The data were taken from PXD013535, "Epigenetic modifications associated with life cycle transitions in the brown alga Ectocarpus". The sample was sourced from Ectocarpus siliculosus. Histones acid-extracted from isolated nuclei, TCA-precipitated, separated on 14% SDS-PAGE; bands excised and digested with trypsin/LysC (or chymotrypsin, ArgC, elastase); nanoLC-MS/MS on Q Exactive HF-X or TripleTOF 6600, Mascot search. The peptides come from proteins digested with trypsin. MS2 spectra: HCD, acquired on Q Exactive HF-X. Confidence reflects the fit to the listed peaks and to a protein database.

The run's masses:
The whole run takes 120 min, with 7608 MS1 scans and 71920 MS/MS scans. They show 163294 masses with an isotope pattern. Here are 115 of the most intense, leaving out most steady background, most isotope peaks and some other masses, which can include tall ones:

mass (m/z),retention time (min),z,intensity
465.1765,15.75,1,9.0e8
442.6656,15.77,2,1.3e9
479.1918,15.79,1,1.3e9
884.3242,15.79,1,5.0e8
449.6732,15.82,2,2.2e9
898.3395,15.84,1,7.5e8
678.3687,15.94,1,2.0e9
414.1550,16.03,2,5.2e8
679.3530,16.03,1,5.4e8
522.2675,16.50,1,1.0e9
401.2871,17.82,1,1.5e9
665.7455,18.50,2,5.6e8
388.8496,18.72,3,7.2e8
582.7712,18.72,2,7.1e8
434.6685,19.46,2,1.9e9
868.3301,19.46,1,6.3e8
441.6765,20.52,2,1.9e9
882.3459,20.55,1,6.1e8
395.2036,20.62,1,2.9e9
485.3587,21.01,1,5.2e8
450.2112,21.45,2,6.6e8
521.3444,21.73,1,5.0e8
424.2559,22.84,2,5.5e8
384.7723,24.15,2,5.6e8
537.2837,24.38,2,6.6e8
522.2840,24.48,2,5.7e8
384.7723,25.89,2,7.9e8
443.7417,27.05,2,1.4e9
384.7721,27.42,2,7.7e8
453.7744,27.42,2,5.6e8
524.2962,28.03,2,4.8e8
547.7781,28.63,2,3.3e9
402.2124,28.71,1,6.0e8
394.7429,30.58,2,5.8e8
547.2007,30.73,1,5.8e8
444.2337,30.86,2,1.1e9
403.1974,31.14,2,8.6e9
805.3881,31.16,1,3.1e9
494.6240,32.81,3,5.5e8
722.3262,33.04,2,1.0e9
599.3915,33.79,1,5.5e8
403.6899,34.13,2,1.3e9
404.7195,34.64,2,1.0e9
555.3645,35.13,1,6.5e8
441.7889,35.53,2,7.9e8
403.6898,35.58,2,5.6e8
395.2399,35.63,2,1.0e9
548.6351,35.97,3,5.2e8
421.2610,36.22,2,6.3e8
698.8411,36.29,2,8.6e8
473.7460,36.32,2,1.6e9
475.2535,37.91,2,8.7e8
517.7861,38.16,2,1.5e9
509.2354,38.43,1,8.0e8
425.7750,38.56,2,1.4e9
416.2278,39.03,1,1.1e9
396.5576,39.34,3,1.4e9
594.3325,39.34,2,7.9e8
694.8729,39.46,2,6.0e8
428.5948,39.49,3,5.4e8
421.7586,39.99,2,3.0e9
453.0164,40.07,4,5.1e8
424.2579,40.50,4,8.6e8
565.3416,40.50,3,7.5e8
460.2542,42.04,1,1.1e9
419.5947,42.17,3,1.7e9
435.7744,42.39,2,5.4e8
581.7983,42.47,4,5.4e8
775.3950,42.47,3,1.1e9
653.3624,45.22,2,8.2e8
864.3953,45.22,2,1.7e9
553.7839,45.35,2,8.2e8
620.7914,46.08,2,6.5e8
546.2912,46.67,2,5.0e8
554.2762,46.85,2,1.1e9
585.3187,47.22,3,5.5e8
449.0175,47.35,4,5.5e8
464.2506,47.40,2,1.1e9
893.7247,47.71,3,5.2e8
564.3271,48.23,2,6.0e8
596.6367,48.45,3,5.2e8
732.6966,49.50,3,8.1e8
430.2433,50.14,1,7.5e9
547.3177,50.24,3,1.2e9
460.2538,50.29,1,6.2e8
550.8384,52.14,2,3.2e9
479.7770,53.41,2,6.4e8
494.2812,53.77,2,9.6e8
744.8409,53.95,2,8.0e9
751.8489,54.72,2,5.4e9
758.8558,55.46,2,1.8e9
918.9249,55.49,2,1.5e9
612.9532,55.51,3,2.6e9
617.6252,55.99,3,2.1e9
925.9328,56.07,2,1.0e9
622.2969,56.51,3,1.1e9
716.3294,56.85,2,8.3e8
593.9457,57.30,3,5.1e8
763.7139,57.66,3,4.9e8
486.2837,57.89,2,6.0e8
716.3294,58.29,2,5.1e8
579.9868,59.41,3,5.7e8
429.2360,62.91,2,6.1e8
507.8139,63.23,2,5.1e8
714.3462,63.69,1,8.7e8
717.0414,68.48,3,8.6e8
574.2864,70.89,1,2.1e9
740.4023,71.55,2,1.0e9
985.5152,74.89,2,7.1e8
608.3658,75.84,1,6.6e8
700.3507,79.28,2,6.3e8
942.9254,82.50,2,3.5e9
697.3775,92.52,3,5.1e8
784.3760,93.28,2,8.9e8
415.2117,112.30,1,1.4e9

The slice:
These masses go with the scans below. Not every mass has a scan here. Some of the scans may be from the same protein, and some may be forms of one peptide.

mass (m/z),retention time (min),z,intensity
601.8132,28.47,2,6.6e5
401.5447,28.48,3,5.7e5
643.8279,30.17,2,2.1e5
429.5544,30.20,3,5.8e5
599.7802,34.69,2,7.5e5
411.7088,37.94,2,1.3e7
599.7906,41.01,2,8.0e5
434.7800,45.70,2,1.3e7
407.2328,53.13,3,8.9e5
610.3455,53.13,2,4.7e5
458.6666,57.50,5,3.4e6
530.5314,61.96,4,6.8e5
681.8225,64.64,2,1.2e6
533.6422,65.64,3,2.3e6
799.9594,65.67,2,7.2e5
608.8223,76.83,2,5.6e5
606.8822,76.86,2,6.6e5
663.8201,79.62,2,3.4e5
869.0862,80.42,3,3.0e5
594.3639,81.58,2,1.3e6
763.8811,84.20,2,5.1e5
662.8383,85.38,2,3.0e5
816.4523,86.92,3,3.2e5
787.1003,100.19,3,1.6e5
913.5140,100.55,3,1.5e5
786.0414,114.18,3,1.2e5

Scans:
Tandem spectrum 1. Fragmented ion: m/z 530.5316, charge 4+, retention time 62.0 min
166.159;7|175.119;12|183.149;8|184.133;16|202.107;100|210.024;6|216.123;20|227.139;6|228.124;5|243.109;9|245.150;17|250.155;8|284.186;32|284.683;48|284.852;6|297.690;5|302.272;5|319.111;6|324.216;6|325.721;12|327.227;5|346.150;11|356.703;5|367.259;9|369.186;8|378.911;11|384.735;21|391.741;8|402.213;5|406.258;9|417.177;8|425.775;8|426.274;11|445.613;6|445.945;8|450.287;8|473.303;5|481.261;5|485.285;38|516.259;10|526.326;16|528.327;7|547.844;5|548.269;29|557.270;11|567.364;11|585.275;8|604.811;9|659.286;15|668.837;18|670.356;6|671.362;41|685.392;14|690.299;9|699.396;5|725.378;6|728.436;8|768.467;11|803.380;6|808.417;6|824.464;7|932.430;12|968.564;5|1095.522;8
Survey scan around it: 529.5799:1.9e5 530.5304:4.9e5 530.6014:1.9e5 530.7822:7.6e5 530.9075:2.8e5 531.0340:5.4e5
Sequence: NQLNSLLGAIGETHPHYVR
Posterior probability: 99%
Ions assigned: y5 at 671.362, y9++ at 548.269, y12++ at 668.837, y1 at 175.119, b5 at 557.270, y10++ at 604.811, b2 at 243.109, y9 at 1095.522, b6 at 670.356, y6 at 808.417, y13++ at 725.378

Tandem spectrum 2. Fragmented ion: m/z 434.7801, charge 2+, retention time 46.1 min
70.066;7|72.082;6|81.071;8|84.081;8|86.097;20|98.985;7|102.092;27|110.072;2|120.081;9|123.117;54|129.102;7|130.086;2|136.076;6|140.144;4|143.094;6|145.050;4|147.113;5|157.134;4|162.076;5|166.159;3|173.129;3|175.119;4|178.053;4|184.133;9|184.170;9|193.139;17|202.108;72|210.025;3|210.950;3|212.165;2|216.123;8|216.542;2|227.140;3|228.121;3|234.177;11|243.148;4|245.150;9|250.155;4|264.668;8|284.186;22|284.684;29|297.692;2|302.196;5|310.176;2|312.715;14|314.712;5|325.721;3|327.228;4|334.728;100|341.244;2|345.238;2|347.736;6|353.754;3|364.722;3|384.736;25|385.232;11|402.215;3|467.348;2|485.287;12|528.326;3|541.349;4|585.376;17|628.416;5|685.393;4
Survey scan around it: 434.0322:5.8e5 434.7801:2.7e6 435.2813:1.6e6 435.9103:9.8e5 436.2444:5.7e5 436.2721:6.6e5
Sequence: no peptide assigned

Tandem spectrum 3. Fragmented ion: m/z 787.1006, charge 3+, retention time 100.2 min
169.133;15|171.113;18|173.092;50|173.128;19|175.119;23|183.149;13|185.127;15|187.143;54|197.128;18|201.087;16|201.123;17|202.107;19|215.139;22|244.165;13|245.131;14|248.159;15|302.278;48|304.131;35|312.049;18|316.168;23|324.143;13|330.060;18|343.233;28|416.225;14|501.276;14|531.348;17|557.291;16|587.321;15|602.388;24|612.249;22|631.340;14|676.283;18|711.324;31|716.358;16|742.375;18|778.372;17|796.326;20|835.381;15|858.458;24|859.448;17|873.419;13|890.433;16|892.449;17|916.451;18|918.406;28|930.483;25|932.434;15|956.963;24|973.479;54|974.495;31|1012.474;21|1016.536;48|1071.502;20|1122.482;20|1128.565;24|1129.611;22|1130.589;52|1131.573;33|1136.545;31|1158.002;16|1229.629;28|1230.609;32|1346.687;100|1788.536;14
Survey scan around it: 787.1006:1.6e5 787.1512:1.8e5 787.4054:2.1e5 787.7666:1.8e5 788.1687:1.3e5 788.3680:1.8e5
Sequence: TLGPDHPLVAEVLNNWAGLLTK as its M+1 isotope
Posterior probability: 85%
Ions assigned: a2 at 187.143, b11 at 1130.589, y9 at 1016.536, y3-H2O at 343.233, b12 at 1229.629, y6 at 602.388, b2 at 215.139, b2-H2O at 197.128, y5 at 531.348, y2 at 248.159, b10++ at 501.276, b8++ at 416.225, a3 at 244.165

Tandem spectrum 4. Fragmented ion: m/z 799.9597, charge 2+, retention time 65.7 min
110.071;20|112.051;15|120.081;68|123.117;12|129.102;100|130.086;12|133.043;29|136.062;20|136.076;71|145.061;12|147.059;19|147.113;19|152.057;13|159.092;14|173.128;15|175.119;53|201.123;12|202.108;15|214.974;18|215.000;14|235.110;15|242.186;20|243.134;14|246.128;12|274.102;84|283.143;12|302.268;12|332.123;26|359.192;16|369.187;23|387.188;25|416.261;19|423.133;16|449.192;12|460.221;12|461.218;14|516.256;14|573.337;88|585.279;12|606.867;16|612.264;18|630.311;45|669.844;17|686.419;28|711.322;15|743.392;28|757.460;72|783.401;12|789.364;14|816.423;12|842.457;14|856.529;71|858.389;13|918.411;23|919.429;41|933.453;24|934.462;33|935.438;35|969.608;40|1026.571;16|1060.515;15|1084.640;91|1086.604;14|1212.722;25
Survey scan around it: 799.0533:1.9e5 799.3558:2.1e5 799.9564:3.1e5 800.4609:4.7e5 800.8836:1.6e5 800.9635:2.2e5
Sequence: SGELKDIVAIPTSIR
Posterior probability: 99%
Ions assigned: y10 at 1084.640, y5 at 573.337, b3 at 274.102, y7 at 757.460, y8 at 856.529, y1 at 175.119, b6 at 630.311, y9 at 969.608, y6 at 686.419, b7 at 743.392, b4 at 387.188, y11 at 1212.722, internal LK at 242.186, y11++ at 606.867, b10 at 1026.571, a4 at 359.192, internal SI-CO at 173.128, b8 at 842.457, internal EL at 243.134, internal SI at 201.123, b2 at 145.061

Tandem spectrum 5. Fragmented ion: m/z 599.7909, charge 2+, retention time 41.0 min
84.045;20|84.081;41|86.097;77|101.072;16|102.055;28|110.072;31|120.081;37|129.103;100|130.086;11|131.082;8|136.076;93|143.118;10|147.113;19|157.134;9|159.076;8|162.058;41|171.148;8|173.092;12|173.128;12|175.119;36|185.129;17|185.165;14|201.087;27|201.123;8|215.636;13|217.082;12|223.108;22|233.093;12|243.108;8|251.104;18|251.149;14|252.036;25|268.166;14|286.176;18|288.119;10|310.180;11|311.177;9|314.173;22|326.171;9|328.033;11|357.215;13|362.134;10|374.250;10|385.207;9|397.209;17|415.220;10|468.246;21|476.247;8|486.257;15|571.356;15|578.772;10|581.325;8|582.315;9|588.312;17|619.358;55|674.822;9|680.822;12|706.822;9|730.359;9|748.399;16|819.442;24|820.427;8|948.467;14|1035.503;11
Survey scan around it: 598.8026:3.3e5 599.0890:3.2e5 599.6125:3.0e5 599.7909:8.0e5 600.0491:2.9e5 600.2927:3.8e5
Sequence: YSEAEPLYAR
Posterior probability: 99%
Ions assigned: imm(Y) at 136.076, imm(L/I) at 86.097, y5 at 619.358, y1 at 175.119, imm(E) at 102.055, y7 at 819.442, a2 at 223.108, imm(E-H2O) at 84.045, b2 at 251.104, y6 at 748.399, y8 at 948.467, b2-H2O at 233.093, y9 at 1035.503, y5++ at 310.180, b3-H2O at 362.134, internal SEA at 288.119

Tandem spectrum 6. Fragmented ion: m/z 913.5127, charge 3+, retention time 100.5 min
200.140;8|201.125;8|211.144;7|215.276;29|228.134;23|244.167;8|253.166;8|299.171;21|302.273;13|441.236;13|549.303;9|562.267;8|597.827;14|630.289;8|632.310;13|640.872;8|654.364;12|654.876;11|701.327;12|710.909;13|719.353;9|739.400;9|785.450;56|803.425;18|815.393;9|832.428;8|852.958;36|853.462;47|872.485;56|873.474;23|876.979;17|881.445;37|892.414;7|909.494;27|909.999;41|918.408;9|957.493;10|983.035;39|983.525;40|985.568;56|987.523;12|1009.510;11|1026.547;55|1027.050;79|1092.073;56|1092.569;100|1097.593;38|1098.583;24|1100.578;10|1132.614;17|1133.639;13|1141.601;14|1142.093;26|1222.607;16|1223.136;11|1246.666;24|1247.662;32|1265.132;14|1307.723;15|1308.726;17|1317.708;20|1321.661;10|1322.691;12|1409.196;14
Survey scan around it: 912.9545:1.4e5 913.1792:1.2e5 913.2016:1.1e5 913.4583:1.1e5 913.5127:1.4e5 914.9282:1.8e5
Sequence: IRPAQLTTTDPLLANFLSPLLEGTR as its M+1 isotope
Posterior probability: 90%
Ions assigned: y9 at 985.568, y8 at 872.485, y7 at 785.450, b10 at 1097.593, y11 13C at 1247.662, y21-NH3++ at 1142.093, y11 at 1246.666, internal LAN at 299.171, y12 at 1317.708, y10 at 1132.614, b16++ at 876.979, b12 13C at 1308.726, b12 at 1307.723, b11++ at 597.827, y21-H2O++ at 1141.601, b13++ at 710.909, b12++ at 654.364, b10++ at 549.303, b2-NH3 at 253.166

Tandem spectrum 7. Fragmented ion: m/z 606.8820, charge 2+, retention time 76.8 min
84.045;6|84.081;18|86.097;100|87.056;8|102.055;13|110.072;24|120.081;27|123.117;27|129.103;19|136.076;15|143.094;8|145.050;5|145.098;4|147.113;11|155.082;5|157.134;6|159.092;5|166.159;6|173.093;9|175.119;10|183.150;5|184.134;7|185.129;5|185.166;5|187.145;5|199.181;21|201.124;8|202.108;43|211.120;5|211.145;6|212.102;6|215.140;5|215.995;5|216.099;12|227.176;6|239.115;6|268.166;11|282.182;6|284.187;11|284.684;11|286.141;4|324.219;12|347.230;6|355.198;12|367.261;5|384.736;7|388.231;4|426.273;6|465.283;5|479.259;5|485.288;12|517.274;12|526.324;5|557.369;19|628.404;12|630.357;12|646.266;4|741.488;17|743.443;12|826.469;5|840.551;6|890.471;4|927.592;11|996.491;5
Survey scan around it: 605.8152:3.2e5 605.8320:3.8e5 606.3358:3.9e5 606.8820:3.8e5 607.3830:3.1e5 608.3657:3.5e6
Sequence: ATLSVIAPLLSK
Posterior probability: 99%
Ions assigned: imm(L/I) at 86.097, y1-H2O at 129.103, y5 at 557.369, imm(K-NH3) at 84.081, y7 at 741.488, y6 at 628.404, b4-H2O at 355.198, y9 at 927.592, b3-H2O at 268.166, y1 at 147.113, b2 at 173.093, y3 at 347.230, internal IAP at 282.182, y8 at 840.551, b2-H2O at 155.082, a2 at 145.098
Looks chimeric with: IADGLGDGEVM[Oxidation]LLENVR [z=3] - y1 at 175.119, b2 at 185.129, y3 at 388.231, y4 at 517.274, y5 at 630.357, y6 at 743.443

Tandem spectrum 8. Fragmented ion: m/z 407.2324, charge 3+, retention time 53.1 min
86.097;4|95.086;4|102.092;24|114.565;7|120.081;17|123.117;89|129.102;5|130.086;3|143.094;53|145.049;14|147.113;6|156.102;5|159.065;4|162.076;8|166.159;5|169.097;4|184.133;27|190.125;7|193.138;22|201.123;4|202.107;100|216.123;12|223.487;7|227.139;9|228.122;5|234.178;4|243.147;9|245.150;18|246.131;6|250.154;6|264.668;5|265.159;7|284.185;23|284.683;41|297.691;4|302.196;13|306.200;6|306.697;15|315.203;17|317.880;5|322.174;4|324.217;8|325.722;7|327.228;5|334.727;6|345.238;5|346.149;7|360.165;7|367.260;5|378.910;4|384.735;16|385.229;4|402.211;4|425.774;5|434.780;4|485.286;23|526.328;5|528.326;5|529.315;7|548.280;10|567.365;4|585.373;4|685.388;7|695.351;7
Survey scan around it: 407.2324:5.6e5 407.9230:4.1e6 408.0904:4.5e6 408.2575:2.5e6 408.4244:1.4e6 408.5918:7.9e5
Sequence: YRVEFPLPAK
Posterior probability: 90%
Ions assigned: imm(F) at 120.081, y3 at 315.203, b4 at 548.280, b5 at 695.351, y1 at 147.113, y1-H2O at 129.102, imm(L/I) at 86.097, b3-NH3 at 402.211, y2-NH3 at 201.123, y1-NH3 at 130.086

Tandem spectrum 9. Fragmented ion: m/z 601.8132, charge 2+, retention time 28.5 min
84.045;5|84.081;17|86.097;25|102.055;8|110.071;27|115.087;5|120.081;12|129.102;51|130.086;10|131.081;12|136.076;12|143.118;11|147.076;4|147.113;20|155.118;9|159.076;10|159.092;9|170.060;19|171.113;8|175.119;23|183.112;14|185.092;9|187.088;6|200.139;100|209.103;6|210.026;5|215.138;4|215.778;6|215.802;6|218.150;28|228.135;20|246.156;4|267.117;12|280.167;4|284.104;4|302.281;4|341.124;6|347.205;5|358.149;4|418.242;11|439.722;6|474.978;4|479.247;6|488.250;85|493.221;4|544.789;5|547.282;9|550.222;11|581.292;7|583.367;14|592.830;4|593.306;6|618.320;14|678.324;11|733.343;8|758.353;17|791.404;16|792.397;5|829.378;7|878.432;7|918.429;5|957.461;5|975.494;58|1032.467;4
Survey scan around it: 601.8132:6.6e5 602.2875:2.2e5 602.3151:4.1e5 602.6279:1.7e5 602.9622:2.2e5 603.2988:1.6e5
Sequence: NLPSIKGC[Carbamidomethyl]DAK
Posterior probability: 99%
Ions assigned: a2 at 200.139, y9++ at 488.250, y9 at 975.494, y1-H2O at 129.102, y2 at 218.150, imm(L/I) at 86.097, y1 at 147.113, b2 at 228.135, imm(K-NH3) at 84.081, y7 at 791.404, y5 at 550.222, y6 at 678.324, y1-NH3 at 130.086, internal PS at 185.092, y8 at 878.432, precursor-NH3++ at 593.306, y8++ at 439.722, y9-H2O++ at 479.247, b7-NH3++ at 347.205, y10++ at 544.789

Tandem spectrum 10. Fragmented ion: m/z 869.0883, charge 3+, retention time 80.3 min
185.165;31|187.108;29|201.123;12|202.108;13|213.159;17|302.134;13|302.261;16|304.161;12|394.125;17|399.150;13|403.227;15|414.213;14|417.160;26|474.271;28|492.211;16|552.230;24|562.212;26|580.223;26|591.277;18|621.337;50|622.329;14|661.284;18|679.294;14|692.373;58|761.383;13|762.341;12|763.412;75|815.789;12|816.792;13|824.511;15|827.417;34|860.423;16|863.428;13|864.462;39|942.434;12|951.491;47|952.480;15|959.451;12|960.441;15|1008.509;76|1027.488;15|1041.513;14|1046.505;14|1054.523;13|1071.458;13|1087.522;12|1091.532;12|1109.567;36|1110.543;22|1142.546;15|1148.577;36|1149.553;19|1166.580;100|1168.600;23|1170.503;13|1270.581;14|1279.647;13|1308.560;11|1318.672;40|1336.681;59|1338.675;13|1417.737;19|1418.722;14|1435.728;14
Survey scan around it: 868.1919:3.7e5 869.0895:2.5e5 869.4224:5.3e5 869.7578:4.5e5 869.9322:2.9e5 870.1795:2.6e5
Sequence: SVDDYVTSGM[Oxidation]VVGLGTGSTAAFAVER
Posterior probability: 99%
Ions assigned: y12 at 1166.580, y10 at 1008.509, y7 at 763.412, y14 at 1336.681, y6 at 692.373, y5 at 621.337, y9 at 951.491, y14-H2O at 1318.672, y8 at 864.462, y11 at 1109.567, y12-H2O at 1148.577, b2 at 187.108, y4 at 474.271, b4 at 417.160, b5-H2O at 562.212, b5 at 580.223, a5 at 552.230, y15-H2O at 1417.737, y12-NH3 at 1149.553, b6-H2O at 661.284, internal DDY at 394.125, y3 at 403.227, y15 at 1435.728, y15-NH3 at 1418.722, b6 at 679.294, b11 at 1170.503, y13 at 1279.647, b4-H2O at 399.150, b3 at 302.134, precursor-NH3+++ at 863.428, y2 at 304.161, y11-H2O at 1091.532, b7-H2O at 762.341, internal VT at 201.123, b13-H2O at 1308.560

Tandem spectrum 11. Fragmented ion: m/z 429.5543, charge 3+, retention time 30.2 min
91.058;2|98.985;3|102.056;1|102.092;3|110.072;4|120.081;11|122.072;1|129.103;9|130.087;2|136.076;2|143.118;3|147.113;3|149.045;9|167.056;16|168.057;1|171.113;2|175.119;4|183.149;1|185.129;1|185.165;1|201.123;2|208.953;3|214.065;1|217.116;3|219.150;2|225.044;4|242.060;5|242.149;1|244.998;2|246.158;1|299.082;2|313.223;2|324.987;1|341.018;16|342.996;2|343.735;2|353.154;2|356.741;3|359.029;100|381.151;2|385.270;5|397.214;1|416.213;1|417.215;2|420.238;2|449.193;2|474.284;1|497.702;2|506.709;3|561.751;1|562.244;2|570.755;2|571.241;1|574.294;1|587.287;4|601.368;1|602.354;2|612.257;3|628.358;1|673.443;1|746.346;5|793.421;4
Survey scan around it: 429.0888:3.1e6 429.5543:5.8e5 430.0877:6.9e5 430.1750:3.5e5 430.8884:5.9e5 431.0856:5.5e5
Sequence: LGADHPYTVGTR
Posterior probability: 90%
Ions assigned: imm(H) at 110.072, y7 at 793.421, y1 at 175.119, y11++ at 587.287, a2 at 143.118, b2 at 171.113, imm(Y) at 136.076, b3 at 242.149, y7++ at 397.214

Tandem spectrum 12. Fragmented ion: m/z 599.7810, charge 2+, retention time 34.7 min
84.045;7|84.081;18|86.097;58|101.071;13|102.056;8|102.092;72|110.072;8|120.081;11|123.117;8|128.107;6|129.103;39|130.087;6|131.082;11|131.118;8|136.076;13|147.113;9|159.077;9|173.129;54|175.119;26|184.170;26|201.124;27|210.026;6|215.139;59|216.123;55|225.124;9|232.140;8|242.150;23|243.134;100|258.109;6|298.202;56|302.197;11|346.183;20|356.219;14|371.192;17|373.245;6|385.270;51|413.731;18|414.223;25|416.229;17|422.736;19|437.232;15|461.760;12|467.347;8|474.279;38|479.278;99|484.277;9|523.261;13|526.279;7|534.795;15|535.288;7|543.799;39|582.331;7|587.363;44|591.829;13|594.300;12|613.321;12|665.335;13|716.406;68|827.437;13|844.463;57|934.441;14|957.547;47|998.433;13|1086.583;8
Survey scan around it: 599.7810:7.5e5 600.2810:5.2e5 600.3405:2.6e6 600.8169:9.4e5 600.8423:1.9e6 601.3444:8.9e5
Sequence: TVADM[Oxidation]AASGGFR
Posterior probability: 90%
Ions assigned: a2 at 173.129, b2 at 201.124, y1 at 175.119, y10-CH4SO at 934.441, y10 at 998.433, y7 at 665.335, y5 at 523.261, y6 at 594.300, imm(F) at 120.081
Looks chimeric with: LELQEIKNGR [z=2] - y2 at 232.140, b2 at 243.134, y3 at 346.183, b3 at 356.219, y4 at 474.279, b4 at 484.277, y5 at 587.363, b5 at 613.321, y6 at 716.406, y7 at 844.463, y8 at 957.547, y9 at 1086.583

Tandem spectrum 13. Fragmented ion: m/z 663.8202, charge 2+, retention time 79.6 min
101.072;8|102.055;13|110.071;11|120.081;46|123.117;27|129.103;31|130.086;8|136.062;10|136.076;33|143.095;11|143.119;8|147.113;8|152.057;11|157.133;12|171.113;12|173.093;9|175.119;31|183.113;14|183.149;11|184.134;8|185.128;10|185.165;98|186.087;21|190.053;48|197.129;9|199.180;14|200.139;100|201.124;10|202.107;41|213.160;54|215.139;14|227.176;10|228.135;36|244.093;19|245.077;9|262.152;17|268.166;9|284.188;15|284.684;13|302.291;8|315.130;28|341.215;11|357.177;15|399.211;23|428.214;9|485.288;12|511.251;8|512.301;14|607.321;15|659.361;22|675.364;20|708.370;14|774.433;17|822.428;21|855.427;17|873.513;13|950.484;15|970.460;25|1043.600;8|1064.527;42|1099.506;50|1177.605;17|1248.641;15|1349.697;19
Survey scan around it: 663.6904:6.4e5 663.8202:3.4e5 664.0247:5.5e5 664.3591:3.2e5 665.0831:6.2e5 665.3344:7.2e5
Sequence: NIEDFTGFLDR
Posterior probability: 99%
Ions assigned: a2 at 200.139, y9 at 1099.506, imm(F) at 120.081, b2 at 228.135, y1 at 175.119, y8 at 970.460, y7 at 855.427, y5 at 607.321, b3 at 357.177, y6 at 708.370, imm(E) at 102.055, y7++ at 428.214
Looks chimeric with: VLANELTAINQYFLHSR [z=3] - b2 at 213.160, y2 at 262.152, y3 at 399.211, y5 at 659.361, y6 at 822.428, y7 at 950.484, y8 at 1064.527, y9 at 1177.605, y10 at 1248.641, y11 at 1349.697

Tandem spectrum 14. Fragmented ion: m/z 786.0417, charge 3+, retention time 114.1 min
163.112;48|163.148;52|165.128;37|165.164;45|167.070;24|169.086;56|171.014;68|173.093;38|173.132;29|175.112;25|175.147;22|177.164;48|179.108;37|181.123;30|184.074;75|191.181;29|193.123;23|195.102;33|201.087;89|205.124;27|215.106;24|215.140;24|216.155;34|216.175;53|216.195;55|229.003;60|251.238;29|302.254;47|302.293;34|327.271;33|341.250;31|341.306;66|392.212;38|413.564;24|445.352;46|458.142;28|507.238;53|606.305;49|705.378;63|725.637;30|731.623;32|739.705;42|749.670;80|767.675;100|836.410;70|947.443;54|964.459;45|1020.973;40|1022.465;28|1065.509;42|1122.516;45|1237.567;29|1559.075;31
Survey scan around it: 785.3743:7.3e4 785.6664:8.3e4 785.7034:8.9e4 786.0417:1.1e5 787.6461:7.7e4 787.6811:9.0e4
Sequence: not identified

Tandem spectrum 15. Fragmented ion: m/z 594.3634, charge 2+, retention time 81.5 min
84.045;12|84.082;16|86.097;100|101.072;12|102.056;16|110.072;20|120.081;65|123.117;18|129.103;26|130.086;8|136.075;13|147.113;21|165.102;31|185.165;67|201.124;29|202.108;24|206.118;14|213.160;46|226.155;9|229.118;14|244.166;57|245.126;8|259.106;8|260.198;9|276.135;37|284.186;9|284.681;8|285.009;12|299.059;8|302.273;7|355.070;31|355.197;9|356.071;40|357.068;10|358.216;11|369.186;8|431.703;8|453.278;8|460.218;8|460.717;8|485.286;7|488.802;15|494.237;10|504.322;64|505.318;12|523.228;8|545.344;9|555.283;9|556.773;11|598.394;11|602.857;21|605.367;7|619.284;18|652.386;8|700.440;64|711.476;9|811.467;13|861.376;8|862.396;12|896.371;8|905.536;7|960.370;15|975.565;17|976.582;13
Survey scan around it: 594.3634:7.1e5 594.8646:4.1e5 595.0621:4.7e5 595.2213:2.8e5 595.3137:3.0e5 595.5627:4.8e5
Sequence: LVFQPVPFLK
Posterior probability: 98%
Ions assigned: imm(L/I) at 86.097, a2 at 185.165, imm(F) at 120.081, y4 at 504.322, y6 at 700.440, b2 at 213.160, y1-H2O at 129.103, y1 at 147.113, y8 at 975.565, imm(K-NH3) at 84.082, y7-NH3 at 811.467, imm(Q-NH3) at 84.045, imm(Q) at 101.072, internal PFL at 358.216, y2 at 260.198, y1-NH3 at 130.086

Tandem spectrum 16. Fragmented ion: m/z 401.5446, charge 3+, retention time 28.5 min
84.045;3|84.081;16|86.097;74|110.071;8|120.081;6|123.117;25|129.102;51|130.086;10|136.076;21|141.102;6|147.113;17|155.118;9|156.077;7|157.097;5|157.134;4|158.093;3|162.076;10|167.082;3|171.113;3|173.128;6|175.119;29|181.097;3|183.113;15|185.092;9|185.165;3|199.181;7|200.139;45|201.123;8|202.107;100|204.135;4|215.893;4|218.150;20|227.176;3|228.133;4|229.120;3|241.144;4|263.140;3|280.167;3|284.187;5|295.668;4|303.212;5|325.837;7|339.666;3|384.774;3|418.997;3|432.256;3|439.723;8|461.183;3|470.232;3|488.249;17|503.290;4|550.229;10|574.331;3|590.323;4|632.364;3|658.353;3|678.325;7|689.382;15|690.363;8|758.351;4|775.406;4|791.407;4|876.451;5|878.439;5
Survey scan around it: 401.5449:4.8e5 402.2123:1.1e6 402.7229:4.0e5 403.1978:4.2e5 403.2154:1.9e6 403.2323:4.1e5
Same neutral mass as scan 9, in a different charge state and at about the same time. Recurring here: that scan's y1, y2, y5, y6, y7, y8, y8++ and y9++.
Sequence: NLPSIKGC[Carbamidomethyl]DAK
Posterior probability: 99%
Ions assigned: imm(L/I) at 86.097, y1-H2O at 129.102, a2 at 200.139, y2 at 218.150, y1 at 147.113, y9++ at 488.249, imm(K-NH3) at 84.081, y5 at 550.229, y1-NH3 at 130.086, y8++ at 439.723, y2-NH3 at 201.123, y6 at 678.325, y9+++ at 325.837, y8 at 878.439, b2 at 228.133, y7 at 791.407, y6++ at 339.666, internal KGC[Carbamidomethyl]D at 461.183

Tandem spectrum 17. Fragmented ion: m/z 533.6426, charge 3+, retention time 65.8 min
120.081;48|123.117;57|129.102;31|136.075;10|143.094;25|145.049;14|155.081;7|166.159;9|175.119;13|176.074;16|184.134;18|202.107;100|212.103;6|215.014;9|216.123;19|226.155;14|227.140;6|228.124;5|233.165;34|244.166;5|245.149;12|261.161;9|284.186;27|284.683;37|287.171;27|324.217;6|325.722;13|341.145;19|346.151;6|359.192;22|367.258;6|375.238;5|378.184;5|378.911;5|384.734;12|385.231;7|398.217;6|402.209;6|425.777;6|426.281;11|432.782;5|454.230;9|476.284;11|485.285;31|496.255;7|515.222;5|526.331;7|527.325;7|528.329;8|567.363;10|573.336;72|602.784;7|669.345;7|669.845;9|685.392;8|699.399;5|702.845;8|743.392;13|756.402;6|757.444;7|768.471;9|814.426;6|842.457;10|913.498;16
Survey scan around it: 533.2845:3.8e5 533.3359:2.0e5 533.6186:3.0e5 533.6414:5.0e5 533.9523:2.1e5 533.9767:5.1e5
Same neutral mass as scan 4, in a different charge state and at about the same time. The peaks in common include scan 4's b7, b8, y1 and y5.
Sequence: SGELKDIVAIPTSIR
Posterior probability: 99%
Ions assigned: y5 at 573.336, y5++ at 287.171, b9 at 913.498, b7 at 743.392, y1 at 175.119, y4 at 476.284, b8 at 842.457, y3 at 375.238

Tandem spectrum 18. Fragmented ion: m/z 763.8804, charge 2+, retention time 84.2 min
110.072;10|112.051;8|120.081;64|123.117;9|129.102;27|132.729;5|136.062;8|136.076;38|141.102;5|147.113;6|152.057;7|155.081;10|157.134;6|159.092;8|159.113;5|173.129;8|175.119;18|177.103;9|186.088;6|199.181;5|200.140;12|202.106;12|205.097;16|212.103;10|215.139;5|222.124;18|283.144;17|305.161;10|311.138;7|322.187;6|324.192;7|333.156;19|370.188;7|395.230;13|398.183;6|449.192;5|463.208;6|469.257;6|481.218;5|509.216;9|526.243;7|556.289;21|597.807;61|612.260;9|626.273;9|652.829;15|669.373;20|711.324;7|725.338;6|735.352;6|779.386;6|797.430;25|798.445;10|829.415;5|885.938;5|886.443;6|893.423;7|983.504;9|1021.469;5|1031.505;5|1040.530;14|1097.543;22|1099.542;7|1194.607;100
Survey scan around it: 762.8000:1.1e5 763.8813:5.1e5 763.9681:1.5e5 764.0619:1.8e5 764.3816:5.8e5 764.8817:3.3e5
Sequence: FGQPGGWQLSFFR
Posterior probability: 99%
Ions assigned: y10 at 1194.607, imm(F) at 120.081, y10++ at 597.807, y6 at 797.430, y4 at 556.289, y5 at 669.373, b3 at 333.156, y1 at 175.119, b2 at 205.097, y11-H2O++ at 652.829, y8 at 1040.530, internal PGG at 212.103, internal PG at 155.081, a3 at 305.161, y7 at 983.504, a2 at 177.103, imm(W) at 159.092, b6-H2O at 526.243, internal GQ at 186.088, y2 at 322.187, internal PGGW at 398.183, y3 at 469.257

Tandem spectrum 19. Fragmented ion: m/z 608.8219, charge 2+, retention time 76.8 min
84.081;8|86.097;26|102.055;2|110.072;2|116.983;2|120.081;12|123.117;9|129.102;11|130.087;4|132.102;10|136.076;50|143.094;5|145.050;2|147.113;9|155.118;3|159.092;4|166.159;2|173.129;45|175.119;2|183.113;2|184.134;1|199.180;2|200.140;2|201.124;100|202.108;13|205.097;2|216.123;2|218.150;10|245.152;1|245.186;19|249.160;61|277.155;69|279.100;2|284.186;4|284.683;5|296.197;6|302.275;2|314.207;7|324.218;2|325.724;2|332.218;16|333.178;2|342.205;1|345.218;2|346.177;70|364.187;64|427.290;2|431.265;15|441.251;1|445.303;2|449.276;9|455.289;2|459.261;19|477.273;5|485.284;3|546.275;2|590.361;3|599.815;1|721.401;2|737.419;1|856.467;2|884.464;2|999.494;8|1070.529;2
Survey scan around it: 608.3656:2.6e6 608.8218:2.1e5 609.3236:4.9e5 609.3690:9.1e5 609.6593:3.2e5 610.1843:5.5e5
Sequence: not identified

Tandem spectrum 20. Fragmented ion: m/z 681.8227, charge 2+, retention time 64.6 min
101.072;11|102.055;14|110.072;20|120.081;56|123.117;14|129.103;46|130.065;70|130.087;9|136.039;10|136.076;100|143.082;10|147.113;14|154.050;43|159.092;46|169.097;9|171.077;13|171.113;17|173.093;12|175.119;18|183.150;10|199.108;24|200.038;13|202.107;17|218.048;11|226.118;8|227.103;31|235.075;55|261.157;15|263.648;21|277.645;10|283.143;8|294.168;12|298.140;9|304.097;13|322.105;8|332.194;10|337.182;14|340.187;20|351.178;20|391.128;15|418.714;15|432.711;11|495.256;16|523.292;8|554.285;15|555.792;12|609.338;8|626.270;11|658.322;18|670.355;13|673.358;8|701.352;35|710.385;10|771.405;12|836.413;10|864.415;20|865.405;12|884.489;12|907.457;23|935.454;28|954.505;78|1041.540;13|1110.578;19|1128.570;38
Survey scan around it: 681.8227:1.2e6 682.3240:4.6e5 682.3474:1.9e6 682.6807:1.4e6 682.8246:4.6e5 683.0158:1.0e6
Sequence: SM[Oxidation]SSPFTSFSLR
Posterior probability: 99%
Ions assigned: y8 at 954.505, imm(F) at 120.081, b2 at 235.075, y10 at 1128.570, y1 at 175.119, b4-H2O at 391.128, y9 at 1041.540, b2-CH4SO at 171.077, b3-H2O at 304.097, y6 at 710.385, b3 at 322.105, y5 at 609.338
Looks chimeric with: RHPYFYAPELLYYANK [z=3] - y1 at 147.113, y2 at 261.157, b2 at 294.168, y3 at 332.194, y4 at 495.256, b4 at 554.285, y5 at 658.322, b5 at 701.352, y6 at 771.405, b6 at 864.415, y7 at 884.489, b7 at 935.454, y9 at 1110.578

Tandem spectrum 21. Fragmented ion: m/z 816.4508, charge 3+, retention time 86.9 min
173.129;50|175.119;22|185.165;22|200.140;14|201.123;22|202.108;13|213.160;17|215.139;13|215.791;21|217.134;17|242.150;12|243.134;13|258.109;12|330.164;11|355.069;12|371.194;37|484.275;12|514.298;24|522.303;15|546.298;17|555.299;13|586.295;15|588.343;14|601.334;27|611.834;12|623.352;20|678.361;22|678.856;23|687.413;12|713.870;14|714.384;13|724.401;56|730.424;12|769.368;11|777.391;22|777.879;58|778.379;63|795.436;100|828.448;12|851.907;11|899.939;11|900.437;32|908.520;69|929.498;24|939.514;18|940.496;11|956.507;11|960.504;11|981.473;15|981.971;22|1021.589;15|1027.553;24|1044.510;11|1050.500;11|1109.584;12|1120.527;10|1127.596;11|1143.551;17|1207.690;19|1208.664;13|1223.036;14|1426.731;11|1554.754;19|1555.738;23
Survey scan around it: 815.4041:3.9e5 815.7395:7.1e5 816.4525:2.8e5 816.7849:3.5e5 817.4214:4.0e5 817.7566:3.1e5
Sequence: VIAKPAETESTLDALLATTFVTR
Posterior probability: 99%
Ions assigned: y7 at 795.436, y8 at 908.520, y6 at 724.401, b13++ 13C at 678.856, a2 at 185.165, b13++ at 678.361, y1 at 175.119, y5 at 623.352, b9 at 939.514, b2 at 213.160, y4 at 522.303, b14++ at 713.870, b11-H2O++ at 555.299, b12-H2O++ at 611.834, b11-H2O at 1109.584, b11 at 1127.596, b14 at 1426.731, internal TLD at 330.164

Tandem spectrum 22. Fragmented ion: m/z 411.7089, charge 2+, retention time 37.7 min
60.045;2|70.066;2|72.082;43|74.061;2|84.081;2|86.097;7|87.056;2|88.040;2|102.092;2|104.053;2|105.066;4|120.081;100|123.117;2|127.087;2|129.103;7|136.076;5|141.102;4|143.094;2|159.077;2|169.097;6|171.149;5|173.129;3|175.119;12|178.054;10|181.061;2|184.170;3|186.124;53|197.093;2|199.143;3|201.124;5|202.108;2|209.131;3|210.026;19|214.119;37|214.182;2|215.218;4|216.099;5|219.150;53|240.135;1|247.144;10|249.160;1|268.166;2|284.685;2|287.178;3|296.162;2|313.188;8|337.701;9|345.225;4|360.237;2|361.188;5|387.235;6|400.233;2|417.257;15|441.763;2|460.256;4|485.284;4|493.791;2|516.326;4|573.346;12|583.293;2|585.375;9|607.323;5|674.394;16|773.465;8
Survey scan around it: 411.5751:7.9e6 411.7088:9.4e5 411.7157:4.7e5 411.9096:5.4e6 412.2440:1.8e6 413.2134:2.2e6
Sequence: SQFDLGR
Posterior probability: 90%
Ions assigned: imm(F) at 120.081, y1 at 175.119, imm(L/I) at 86.097, b2 at 216.099, y5 at 607.323, y3 at 345.225, y4 at 460.256, a1 at 60.045, imm(D) at 88.040
Looks chimeric with: FVNVVTGVGGKR [z=3] - b2 at 247.144, y3 at 360.237, b3 at 361.188, y4 at 417.257, y5 at 516.326, y6 at 573.346, y7 at 674.394, y8 at 773.465

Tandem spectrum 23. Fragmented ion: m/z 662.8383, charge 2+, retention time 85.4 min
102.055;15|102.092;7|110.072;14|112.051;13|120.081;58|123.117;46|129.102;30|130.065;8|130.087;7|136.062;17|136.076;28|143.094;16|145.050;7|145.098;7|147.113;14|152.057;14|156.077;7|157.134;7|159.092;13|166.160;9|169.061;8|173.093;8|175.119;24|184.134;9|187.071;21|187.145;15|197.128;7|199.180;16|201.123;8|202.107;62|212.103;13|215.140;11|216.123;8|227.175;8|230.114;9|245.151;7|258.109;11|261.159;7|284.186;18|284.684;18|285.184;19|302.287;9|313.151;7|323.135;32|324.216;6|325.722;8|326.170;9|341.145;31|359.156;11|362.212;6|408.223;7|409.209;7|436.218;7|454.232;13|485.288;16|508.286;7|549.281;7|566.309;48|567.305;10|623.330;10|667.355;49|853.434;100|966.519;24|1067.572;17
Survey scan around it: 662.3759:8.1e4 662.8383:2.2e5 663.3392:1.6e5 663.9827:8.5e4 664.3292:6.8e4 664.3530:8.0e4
Sequence: EGATLWTPFFR
Posterior probability: 99%
Ions assigned: y6 at 853.434, imm(F) at 120.081, y5 at 667.355, y4 at 566.309, b4-H2O at 341.145, y7 at 966.519, y1 at 175.119, b2 at 187.071, y8 at 1067.572, internal TL-CO at 187.145, a1 at 102.055, imm(W) at 159.092, b5-H2O at 454.232, b4 at 359.156, b3 at 258.109, internal TL at 215.140, a3 at 230.114, b2-H2O at 169.061, internal AT at 173.093, y4-NH3 at 549.281, internal TL-H2O at 197.128, internal AT-CO at 145.098

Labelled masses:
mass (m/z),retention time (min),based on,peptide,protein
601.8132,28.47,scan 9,NLPSIKGC[Carbamidomethyl]DAK,RPI
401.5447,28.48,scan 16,NLPSIKGC[Carbamidomethyl]DAK,RPI
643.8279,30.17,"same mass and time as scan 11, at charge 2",LGADHPYTVGTR,NB-ARC and TPR repeat-containig protein (D8LPV9)
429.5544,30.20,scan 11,LGADHPYTVGTR,NB-ARC and TPR repeat-containig protein (D8LPV9)
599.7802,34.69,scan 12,TVADM[Oxidation]AASGGFR,Uncharacterized protein (D8LKK3)
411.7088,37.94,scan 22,SQFDLGR,P-type phospholipid transporter (D7FU18)
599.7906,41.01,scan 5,YSEAEPLYAR,NB-ARC and TPR repeat-containig protein (D8LPV9)
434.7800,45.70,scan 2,not assigned,-
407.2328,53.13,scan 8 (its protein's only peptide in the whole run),YRVEFPLPAK,Hsp (rests on one peptide)
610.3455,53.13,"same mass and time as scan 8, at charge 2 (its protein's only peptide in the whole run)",YRVEFPLPAK,Hsp (rests on one peptide)
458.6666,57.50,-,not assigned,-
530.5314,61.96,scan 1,NQLNSLLGAIGETHPHYVR,P-type phospholipid transporter (D7FU18)
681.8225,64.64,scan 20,SM[Oxidation]SSPFTSFSLR,Uncharacterized protein (D8LKK3)
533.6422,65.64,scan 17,SGELKDIVAIPTSIR,RPI
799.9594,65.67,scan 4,SGELKDIVAIPTSIR,RPI
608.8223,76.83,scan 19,not assigned,-
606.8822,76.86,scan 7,ATLSVIAPLLSK,Elongation factor 3 (D7G7M2)
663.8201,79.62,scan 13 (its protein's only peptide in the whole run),NIEDFTGFLDR,ABC1 atypical kinase-like domain-containing protein (D8LPN0) (rests on one peptide)
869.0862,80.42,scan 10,SVDDYVTSGM[Oxidation]VVGLGTGSTAAFAVER,RPI
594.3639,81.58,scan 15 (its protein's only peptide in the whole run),LVFQPVPFLK,MYND-type domain-containing protein (D7G522) (rests on one peptide)
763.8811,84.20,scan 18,FGQPGGWQLSFFR,Uncharacterized protein (D8LKK3)
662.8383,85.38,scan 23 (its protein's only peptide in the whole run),EGATLWTPFFR,Enoyl-CoA hydratase (D8LTV0) (rests on one peptide)
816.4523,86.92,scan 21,VIAKPAETESTLDALLATTFVTR,Elongation factor 3 (D7G7M2)
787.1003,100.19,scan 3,TLGPDHPLVAEVLNNWAGLLTK as its M+1 isotope,NB-ARC and TPR repeat-containig protein (D8LPV9)
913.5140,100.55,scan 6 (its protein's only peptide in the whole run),IRPAQLTTTDPLLANFLSPLLEGTR as its M+1 isotope,MYND-type domain-containing protein (D7G522) (rests on one peptide)
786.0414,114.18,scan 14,not assigned,-

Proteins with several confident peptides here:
- Scans 1 and 22: 2 peptides of P-type phospholipid transporter (Esi_0263_0021, D7FU18). These scans cover residues 1109-1127 and 1138-1144 of its 1755 residues.
- Scans 3, 5 and 11: 3 peptides of NB-ARC and TPR repeat-containig protein (Esi_0056_0003, D8LPV9). These scans cover residues 896-917, 966-975 and 1152-1163 of its 1173 residues.
- Scans 4, 9, 10, 16 and 17: 3 peptides of ribose-5-phosphate isomerase (RPI, D8LDV8). These scans cover residues 15-40, 47-61 and 156-166 of its 234 residues.
- Scans 6 and 15: 2 peptides of MYND-type domain-containing protein (Esi_0611_0005, D7G522). These scans cover residues 71-80 and 242-266 of its 462 residues.
- Scans 7 and 21: 2 peptides of Elongation factor 3 (Esi_0084_0061, D7G7M2). These scans cover residues 397-419 and 423-434 of its 1257 residues.
- Scans 12, 18 and 20: 3 peptides of Uncharacterized protein (Esi_0030_0133, D8LKK3). These scans cover residues 248-259, 265-277 and 676-687 of its 760 residues.